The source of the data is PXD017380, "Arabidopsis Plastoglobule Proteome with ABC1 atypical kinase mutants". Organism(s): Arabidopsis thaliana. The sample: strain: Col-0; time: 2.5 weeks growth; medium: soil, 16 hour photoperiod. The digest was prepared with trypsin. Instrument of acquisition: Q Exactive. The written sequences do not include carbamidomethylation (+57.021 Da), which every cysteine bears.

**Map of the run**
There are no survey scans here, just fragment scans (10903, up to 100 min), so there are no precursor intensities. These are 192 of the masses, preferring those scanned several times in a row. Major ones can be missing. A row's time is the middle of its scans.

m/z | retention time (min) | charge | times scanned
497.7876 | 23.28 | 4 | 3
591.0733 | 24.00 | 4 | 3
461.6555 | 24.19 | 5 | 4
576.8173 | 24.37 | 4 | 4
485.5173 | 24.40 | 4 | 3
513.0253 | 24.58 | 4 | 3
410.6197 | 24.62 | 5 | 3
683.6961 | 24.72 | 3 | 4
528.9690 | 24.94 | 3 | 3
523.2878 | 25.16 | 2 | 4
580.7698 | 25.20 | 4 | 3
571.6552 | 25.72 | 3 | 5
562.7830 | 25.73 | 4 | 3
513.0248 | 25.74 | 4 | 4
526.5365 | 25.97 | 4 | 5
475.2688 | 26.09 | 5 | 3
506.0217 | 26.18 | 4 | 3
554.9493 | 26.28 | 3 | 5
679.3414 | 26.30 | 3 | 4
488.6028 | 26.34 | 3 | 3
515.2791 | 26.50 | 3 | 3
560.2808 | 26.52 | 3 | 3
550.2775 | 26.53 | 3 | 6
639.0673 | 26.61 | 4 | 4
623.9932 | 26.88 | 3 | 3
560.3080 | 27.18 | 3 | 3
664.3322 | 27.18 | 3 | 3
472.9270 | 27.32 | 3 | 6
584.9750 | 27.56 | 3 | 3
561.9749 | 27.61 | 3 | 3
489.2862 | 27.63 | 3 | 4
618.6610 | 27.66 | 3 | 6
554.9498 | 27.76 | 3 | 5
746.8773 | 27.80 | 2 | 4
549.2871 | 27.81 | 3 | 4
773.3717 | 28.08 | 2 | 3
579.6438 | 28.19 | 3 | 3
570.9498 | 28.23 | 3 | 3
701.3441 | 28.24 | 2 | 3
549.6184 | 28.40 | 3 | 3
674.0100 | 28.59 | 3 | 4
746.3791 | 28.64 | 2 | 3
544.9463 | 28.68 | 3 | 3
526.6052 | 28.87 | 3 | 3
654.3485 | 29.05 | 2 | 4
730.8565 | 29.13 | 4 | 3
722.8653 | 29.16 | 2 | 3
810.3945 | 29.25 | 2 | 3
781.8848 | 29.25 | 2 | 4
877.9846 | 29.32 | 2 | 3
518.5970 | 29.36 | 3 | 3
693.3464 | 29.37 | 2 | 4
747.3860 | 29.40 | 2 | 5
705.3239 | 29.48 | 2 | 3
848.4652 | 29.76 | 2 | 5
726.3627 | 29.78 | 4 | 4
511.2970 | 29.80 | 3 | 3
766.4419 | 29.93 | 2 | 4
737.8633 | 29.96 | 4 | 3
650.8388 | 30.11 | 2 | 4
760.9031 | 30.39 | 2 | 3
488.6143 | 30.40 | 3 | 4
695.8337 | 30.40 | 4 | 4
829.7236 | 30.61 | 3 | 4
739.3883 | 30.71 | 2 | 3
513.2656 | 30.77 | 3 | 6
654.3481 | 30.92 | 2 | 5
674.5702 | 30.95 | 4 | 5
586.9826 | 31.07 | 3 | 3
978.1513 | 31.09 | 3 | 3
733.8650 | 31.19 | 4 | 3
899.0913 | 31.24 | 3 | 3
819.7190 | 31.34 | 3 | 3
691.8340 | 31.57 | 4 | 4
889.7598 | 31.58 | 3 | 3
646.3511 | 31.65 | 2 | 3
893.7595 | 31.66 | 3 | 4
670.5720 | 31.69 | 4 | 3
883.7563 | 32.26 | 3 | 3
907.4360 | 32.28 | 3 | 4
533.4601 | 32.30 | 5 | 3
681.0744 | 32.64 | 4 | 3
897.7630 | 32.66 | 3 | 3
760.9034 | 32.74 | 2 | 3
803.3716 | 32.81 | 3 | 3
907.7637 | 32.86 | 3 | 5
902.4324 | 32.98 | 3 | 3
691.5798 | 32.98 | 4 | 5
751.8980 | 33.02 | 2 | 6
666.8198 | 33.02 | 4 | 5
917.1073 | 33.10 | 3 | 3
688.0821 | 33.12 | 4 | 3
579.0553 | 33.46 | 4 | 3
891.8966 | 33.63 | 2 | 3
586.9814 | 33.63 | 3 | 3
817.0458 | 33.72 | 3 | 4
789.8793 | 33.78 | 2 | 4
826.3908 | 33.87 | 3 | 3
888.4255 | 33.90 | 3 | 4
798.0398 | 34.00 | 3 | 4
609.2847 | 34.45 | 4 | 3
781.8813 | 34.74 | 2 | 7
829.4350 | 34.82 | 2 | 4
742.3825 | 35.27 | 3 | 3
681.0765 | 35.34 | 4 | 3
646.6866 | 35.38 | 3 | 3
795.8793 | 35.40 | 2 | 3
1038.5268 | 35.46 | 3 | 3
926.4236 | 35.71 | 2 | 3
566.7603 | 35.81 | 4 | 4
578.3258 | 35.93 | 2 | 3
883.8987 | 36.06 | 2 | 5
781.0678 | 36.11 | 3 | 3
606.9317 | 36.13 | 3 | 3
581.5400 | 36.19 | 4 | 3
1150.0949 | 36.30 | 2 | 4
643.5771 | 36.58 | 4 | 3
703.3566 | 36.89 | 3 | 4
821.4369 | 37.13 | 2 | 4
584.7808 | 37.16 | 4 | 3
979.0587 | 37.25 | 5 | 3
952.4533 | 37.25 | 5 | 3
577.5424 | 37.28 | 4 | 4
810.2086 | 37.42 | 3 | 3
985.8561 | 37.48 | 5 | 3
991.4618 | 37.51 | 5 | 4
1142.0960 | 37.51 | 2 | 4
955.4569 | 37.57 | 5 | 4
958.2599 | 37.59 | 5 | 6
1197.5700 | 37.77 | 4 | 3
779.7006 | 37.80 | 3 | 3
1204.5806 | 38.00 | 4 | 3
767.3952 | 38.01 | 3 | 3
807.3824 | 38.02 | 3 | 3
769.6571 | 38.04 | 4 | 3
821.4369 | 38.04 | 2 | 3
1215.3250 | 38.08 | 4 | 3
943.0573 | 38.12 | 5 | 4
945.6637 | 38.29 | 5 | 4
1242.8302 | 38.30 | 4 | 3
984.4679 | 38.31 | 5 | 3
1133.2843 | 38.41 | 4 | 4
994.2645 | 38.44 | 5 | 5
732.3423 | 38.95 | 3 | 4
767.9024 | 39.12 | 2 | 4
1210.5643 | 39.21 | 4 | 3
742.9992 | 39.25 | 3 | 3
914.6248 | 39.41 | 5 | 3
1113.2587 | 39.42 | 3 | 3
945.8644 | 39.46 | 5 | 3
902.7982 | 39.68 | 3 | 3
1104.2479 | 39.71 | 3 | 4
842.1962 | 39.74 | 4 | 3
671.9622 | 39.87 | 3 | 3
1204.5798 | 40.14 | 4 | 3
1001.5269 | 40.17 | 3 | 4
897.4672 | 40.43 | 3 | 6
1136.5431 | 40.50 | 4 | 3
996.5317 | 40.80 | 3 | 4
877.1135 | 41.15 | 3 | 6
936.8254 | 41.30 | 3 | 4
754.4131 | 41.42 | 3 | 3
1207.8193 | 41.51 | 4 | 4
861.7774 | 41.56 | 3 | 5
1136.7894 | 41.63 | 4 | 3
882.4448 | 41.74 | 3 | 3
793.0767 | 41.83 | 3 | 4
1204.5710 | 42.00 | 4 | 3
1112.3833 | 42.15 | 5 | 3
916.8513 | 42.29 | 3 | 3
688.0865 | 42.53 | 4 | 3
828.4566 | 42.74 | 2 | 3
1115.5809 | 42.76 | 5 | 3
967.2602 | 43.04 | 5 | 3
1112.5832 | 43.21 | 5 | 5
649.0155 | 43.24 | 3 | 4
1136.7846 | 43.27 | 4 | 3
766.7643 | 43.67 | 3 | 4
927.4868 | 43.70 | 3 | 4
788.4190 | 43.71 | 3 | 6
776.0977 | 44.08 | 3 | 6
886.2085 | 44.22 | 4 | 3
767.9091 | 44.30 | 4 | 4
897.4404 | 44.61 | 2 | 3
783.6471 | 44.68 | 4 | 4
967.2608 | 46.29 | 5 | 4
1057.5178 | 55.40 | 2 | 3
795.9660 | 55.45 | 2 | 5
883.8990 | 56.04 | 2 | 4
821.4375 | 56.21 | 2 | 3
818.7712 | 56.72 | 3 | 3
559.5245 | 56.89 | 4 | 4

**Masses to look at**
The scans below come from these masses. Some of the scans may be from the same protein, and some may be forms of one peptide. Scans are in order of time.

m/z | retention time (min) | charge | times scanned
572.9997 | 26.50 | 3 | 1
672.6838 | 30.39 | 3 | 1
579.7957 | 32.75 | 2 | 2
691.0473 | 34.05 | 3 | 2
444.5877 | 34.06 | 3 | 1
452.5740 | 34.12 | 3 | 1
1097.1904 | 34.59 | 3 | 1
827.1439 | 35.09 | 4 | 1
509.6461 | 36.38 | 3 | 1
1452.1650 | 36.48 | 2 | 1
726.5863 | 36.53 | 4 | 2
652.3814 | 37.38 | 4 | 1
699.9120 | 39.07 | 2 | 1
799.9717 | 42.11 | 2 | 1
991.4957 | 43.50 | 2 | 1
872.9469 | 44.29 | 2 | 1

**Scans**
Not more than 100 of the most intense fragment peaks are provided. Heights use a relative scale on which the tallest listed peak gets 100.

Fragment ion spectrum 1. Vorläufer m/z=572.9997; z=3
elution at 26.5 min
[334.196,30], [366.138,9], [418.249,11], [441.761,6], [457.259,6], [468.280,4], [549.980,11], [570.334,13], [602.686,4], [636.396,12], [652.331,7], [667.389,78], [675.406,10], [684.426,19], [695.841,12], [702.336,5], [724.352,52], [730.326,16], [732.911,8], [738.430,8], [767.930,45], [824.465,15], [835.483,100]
Potential peptides: {"VKLQSQPTPAPGQLPR": "90%"}
Ions assigned: 334.196 is y6²⁺; 418.249 is y8²⁺; 441.761 is b8²⁺; 570.334 is y5; 667.389 is y6; 738.430 is y7; 835.483 is y8

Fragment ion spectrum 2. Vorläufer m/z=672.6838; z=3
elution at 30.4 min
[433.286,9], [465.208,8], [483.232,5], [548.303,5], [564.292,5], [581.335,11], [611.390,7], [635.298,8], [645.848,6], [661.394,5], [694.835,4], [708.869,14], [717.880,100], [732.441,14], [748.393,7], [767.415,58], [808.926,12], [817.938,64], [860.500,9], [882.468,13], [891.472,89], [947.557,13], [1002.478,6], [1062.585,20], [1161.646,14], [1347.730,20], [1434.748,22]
Potential peptides: {"SFFTVSGEVDSKAIDKSAK": "99%"}
Ions assigned: 433.286 is y4; 465.208 is b4-H2O; 483.232 is b4; 548.303 is y5; 564.292 is b5-H2O; 581.335 is y11²⁺; 645.848 is y12²⁺; 661.394 is y6; 708.869 is y14-H2O²⁺; 717.880 is y14²⁺; 732.441 is y7; 767.415 is y15²⁺; 808.926 is y16-H2O²⁺; 817.938 is y16²⁺; 882.468 is y17-H2O²⁺; 891.472 is y17²⁺; 947.557 is y9; 1062.585 is y10; 1161.646 is y11; 1347.730 is y13; 1434.748 is y14

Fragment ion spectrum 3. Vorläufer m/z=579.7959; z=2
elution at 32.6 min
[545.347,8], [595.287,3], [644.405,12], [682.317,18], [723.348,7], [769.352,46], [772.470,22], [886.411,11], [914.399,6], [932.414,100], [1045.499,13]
Potential peptides: {"LLYSSAFS(fo)SR": "40%", "LLYSSAFSS(fo)R": "40%", "another sequence or form": "20%"}
Ions assigned, assuming the first: 595.287 is y5; 682.317 is y6; 769.352 is y7; 914.399 is y8-H2O; 932.414 is y8; 1045.499 is y9

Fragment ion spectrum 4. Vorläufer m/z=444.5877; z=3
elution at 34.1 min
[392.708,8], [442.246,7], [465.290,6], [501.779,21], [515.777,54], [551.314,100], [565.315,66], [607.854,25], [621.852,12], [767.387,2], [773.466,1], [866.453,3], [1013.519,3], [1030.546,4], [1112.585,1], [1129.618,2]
Potential peptides: {"GDRGELRVFVIA": "90%"}
Ions assigned: 392.708 is b7²⁺; 442.246 is b8²⁺; 515.777 is b9²⁺; 565.315 is b10²⁺; 621.852 is b11²⁺; 767.387 is b7-NH3; 866.453 is b8-NH3; 1013.519 is b9-NH3; 1030.546 is b9; 1112.585 is b10-NH3; 1129.618 is b10

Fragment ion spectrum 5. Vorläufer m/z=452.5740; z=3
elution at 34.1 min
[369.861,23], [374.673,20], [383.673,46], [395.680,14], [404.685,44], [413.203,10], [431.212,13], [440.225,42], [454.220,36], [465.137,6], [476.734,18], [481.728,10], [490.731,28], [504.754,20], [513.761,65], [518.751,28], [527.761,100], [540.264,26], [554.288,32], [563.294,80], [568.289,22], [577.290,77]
Potential peptides: {"GDRGELRVFVIA + an aluminium ion in place of three protons (+23.958 Da) (site open)": "40%", "another sequence or form": "60%"}
Ions assigned: 395.680 is b7-H2O²⁺; 404.685 is b7²⁺; 454.220 is b8²⁺; 518.751 is b9-H2O²⁺; 527.761 is b9²⁺; 568.289 is b10-H2O²⁺; 577.290 is b10²⁺

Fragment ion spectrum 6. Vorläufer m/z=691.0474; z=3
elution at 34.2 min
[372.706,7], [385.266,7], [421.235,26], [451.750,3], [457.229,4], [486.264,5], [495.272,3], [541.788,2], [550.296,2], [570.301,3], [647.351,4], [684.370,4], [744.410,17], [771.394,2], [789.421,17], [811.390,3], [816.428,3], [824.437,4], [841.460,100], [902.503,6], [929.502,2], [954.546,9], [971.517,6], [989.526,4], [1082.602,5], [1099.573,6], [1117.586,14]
Potential peptides: {"TTVKTSGNLSQIPPFDIPR": "90%"}
Ions assigned: 372.706 is y6²⁺; 421.235 is y7²⁺; 451.750 is b9²⁺; 486.264 is b10-H2O²⁺; 495.272 is b10²⁺; 550.296 is b11-H2O²⁺; 647.351 is y5; 744.410 is y6; 771.394 is b8-H2O; 789.421 is b8; 824.437 is y7-NH3; 841.460 is y7; 902.503 is b9; 954.546 is y8; 971.517 is b10-H2O; 989.526 is b10; 1082.602 is y9; 1099.573 is b11-H2O; 1117.586 is b11

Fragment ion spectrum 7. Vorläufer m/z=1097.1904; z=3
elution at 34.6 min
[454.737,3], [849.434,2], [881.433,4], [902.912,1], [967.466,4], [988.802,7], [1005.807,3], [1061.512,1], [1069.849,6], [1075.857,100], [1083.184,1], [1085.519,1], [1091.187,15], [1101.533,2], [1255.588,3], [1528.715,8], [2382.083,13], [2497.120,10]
Potential peptides: {"LPDSFRPSSNPGTGDFEVTYVDDTM(ox)RITR": "90%"}
Ions assigned: 454.737 is y7²⁺; 849.434 is y14-CH4SO²⁺; 881.433 is y14²⁺; 902.912 is b17²⁺; 967.466 is y16²⁺; 988.802 is y26³⁺; 1075.857 is prec-CH4SO³⁺; 1091.187 is prec-H2O³⁺; 1101.533 is b10; 1255.588 is b12; 1528.715 is b15; 2382.083 is b22; 2497.120 is b23

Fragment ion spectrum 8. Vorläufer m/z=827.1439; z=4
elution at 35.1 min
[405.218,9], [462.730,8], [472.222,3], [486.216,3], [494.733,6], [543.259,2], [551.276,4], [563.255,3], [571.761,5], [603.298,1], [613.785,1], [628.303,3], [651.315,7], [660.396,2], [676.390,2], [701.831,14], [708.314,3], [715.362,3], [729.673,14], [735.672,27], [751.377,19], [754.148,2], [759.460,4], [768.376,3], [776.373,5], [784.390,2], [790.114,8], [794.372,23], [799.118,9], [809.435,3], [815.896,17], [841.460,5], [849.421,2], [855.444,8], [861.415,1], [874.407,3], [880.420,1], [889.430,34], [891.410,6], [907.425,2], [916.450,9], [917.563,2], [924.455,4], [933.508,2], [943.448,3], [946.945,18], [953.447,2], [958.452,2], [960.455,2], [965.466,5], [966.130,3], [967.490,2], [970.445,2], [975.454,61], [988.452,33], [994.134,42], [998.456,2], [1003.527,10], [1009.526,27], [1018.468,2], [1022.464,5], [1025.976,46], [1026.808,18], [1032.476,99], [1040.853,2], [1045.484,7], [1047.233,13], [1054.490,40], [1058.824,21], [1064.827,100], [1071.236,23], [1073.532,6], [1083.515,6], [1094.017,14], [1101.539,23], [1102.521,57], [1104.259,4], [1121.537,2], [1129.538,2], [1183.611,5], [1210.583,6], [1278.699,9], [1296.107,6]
Compared with scan 7, this peptide measures about 16.00 Da heavier. The peaks in common include scan 7's b10. Moved by the same mass, divided by the ion's charge: scan 7's y7²⁺ to 462.730, y14²⁺ to 889.430, y16²⁺ to 975.454, y26³⁺ to 994.134.
Potential peptides: {"LPDSFRPSSNPGTGDFEVTYVDDTM(diox)RITR": "80%", "another sequence or form": "20%"}
Ions assigned: 405.218 is y6²⁺; 462.730 is y7²⁺; 551.276 is b10²⁺; 628.303 is b12²⁺; 651.315 is y10²⁺; 701.831 is y11²⁺; 735.672 is y19³⁺; 751.377 is y12²⁺; 809.435 is y6; 815.896 is y13²⁺; 880.420 is y14-H2O²⁺; 889.430 is y14²⁺; 907.425 is y7-NH3; 924.455 is y7; 943.448 is b18-H2O²⁺; 946.945 is y15²⁺; 975.454 is y16²⁺; 994.134 is y26³⁺; 1022.464 is y8-NH3; 1025.976 is y17²⁺; 1032.476 is y27³⁺; 1045.484 is y18-H2O²⁺; 1054.490 is y18²⁺; 1064.827 is y28³⁺; 1083.515 is b10-H2O; 1094.017 is y19-H2O²⁺; 1101.539 is b10; 1102.521 is prec³⁺; 1121.537 is y9-NH3

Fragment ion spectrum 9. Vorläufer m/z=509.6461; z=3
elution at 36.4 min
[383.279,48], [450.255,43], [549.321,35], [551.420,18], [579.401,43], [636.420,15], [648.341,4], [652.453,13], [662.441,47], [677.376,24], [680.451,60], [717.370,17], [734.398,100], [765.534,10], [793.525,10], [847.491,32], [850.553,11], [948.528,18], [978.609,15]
Potential peptides: {"RLIPVTLGQVFQR": "99%"}
Ions assigned: 383.279 is b3; 450.255 is y3; 549.321 is y4; 579.401 is b5; 652.453 is a6; 662.441 is b6-H2O; 677.376 is y5; 680.451 is b6; 717.370 is y6-NH3; 734.398 is y6; 765.534 is a7; 793.525 is b7; 847.491 is y7; 850.553 is b8; 948.528 is y8; 978.609 is b9

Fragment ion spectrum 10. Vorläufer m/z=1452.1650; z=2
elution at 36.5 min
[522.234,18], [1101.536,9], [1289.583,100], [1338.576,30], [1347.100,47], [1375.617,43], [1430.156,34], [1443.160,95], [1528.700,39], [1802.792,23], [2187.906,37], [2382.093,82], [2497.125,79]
Against scan 7, this peptide measures about 386.23 Da lighter. Recurring here: scan 7's b10, b15, b22 and b23.
Potential peptides: {"LPDSFRPSSNPGTGDFEVTYVDDTMR": "60%", "another sequence or form": "40%"}
Ions assigned: 522.234 is y4; 1101.536 is b10; 1289.583 is y23²⁺; 1338.576 is y24-NH3²⁺; 1347.100 is y24²⁺; 1375.617 is y11; 1443.160 is prec-H2O²⁺; 1528.700 is b15; 1802.792 is y16; 2382.093 is b22; 2497.125 is b23

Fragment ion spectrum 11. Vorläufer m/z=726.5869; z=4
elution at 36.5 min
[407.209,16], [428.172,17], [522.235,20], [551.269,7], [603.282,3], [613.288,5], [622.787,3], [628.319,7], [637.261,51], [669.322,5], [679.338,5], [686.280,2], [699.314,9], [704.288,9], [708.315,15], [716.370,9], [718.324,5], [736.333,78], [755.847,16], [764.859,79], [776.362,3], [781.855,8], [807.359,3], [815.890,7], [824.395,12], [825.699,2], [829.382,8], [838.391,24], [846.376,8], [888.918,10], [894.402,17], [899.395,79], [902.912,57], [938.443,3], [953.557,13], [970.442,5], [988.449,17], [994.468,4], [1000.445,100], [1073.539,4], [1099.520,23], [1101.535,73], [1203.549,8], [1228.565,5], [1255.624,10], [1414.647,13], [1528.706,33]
Against scan 7, the neutral mass is about 386.23 Da lighter. Recurring here: scan 7's b10, b15 and b17²⁺.
Potential peptides: {"LPDSFRPSSNPGTGDFEVTYVDDTMR": "90%"}
Ions assigned: 407.209 is y3; 522.235 is y4; 551.269 is b10²⁺; 637.261 is y5; 716.370 is b6; 718.324 is y6-H2O; 736.333 is y6; 755.847 is b15-H2O²⁺; 764.859 is b15²⁺; 829.382 is b16-H2O²⁺; 838.391 is b16²⁺; 894.402 is b17-NH3²⁺; 899.395 is y7; 902.912 is b17²⁺; 994.468 is b19-NH3²⁺; 1000.445 is y8; 1073.539 is a10; 1099.520 is y9; 1101.535 is b10; 1228.565 is y10; 1255.624 is b12; 1528.706 is b15

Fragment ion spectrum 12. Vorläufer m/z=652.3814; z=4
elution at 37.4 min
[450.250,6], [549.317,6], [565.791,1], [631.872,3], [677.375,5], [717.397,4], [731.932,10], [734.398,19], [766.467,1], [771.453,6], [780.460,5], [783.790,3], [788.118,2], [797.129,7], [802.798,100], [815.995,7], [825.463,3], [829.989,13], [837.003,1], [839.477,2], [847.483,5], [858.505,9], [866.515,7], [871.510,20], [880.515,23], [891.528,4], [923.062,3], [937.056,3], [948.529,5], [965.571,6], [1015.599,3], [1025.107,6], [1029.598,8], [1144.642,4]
Against scan 9, this peptide measures about 1079.58 Da heavier. Recurring here: scan 9's y3, y4, y5, y6, y7 and y8.
Potential peptides: {"SLGGSRPGLPTGRLIPVTLGQVFQR": "99%"}
Ions assigned: 450.250 is y3; 549.317 is y4; 677.375 is y5; 731.932 is b15²⁺; 734.398 is y6; 771.453 is b16-H2O²⁺; 780.460 is b16²⁺; 783.790 is y22³⁺; 802.798 is y23³⁺; 825.463 is b9; 829.989 is b17²⁺; 847.483 is y7; 871.510 is b18-H2O²⁺; 880.515 is b18²⁺; 891.528 is y16²⁺; 937.056 is b19²⁺; 948.529 is y8; 965.571 is b20²⁺; 1025.107 is y19²⁺; 1029.598 is b21²⁺; 1144.642 is y10

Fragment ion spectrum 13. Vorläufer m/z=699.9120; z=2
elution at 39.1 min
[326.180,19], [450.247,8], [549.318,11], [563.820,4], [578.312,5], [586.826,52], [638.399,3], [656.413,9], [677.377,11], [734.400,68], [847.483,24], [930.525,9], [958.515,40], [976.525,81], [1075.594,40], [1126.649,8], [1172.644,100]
Compared with scan 9, the neutral mass is about 128.11 Da lighter. Shared peaks include scan 9's y3, y4, y5, y6 and y7.
Potential peptides: {"LIPVT(fo)LGQVFQR": "90%"}
Ions assigned: 450.247 is y3; 549.318 is y4; 578.312 is y10-NH3²⁺; 586.826 is y10²⁺; 677.377 is y5; 734.400 is y6; 847.483 is y7; 958.515 is y8-H2O; 976.525 is y8; 1075.594 is y9; 1172.644 is y10

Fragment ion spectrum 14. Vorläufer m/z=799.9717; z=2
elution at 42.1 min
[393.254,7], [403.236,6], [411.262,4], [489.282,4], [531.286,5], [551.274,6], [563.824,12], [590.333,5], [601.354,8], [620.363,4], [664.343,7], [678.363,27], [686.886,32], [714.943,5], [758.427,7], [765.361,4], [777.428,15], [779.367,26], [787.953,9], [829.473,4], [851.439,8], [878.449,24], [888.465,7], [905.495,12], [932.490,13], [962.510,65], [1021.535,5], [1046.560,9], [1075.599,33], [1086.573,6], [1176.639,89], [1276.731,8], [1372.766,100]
Against scan 13, the neutral mass is about 200.12 Da heavier. Moved by the same mass, divided by the ion's charge: that scan's y8 to 1176.639 (y10 here), y10 to 1372.766 (y12 here), y10²⁺ to 686.886 (y12²⁺ here).
Potential peptides: {"LIPVTLGQVFQRID": "99%"}
Ions assigned: 403.236 is y3; 411.262 is internal-IPVT; 531.286 is y4; 678.363 is y5; 686.886 is y12²⁺; 777.428 is y6; 888.465 is y7-NH3; 905.495 is y7; 962.510 is y8; 1075.599 is y9; 1176.639 is y10; 1372.766 is y12

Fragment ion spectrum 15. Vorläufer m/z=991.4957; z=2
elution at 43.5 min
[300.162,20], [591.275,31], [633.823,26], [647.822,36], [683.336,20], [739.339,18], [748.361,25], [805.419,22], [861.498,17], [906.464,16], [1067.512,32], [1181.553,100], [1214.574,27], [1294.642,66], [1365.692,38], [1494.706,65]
Potential peptides: {"IDVFSKDFDNIAEVELGA": "85%", "another sequence or form": "15%"}
Ions assigned: 591.275 is b10²⁺; 647.822 is b11²⁺; 683.336 is b12²⁺; 739.339 is b13-NH3²⁺; 805.419 is b7; 1067.512 is b9; 1181.553 is b10; 1294.642 is b11; 1365.692 is b12; 1494.706 is b13

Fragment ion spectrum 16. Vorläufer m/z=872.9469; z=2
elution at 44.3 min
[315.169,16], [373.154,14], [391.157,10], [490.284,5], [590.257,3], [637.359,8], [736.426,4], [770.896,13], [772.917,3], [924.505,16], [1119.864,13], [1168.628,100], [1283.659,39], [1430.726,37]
Potential peptides: {"SVQFDPFTSVFETLK": "99%"}
Ions assigned: 315.169 is b3; 490.284 is y4; 637.359 is y5; 736.426 is y6; 770.896 is y13-H2O²⁺; 924.505 is y8; 1168.628 is y10; 1283.659 is y11; 1430.726 is y12

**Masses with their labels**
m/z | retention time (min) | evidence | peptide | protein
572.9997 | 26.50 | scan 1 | VKLQSQPTPAPGQLPR | BOU
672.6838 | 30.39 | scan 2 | SFFTVSGEVDSKAIDKSAK | VDAC3
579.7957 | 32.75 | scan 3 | LLYSSAFS(fo)SR (only a guess) | PAP6, if the peptide is right
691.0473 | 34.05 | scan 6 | TTVKTSGNLSQIPPFDIPR | PAP6
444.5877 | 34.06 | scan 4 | GDRGELRVFVIA | PAP6
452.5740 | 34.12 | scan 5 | GDRGELRVFVIA plus an aluminium ion in place of three protons (+23.958 Da), site not determined (only a guess) | PAP6, if the peptide is right
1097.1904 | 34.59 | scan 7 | LPDSFRPSSNPGTGDFEVTYVDDTM(ox)RITR | PAP6
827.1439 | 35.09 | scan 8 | LPDSFRPSSNPGTGDFEVTYVDDTM(diox)RITR (uncertain) | PAP6, if the peptide is right
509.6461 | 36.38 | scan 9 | RLIPVTLGQVFQR | PAP6
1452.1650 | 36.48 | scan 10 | LPDSFRPSSNPGTGDFEVTYVDDTMR (uncertain) | PAP6, if the peptide is right
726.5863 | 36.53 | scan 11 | LPDSFRPSSNPGTGDFEVTYVDDTMR | PAP6
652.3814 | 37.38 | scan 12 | SLGGSRPGLPTGRLIPVTLGQVFQR | PAP6
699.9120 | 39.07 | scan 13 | LIPVT(fo)LGQVFQR | PAP6
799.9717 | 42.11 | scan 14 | LIPVTLGQVFQRID | PAP6
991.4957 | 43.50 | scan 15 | IDVFSKDFDNIAEVELGA | PAP6
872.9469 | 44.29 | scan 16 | SVQFDPFTSVFETLK | CHL

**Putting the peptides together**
- Scans 4, 6, 7, 9, 11, 12, 13, 14 and 15: 9 peptides of Plastid-lipid-associated protein 6, chloroplastic (PAP6, Q9LW57). These scans cover residues 151-193 and 225-284 of its 284 residues. Scans 3, 5, 8 and 10 may belong here too.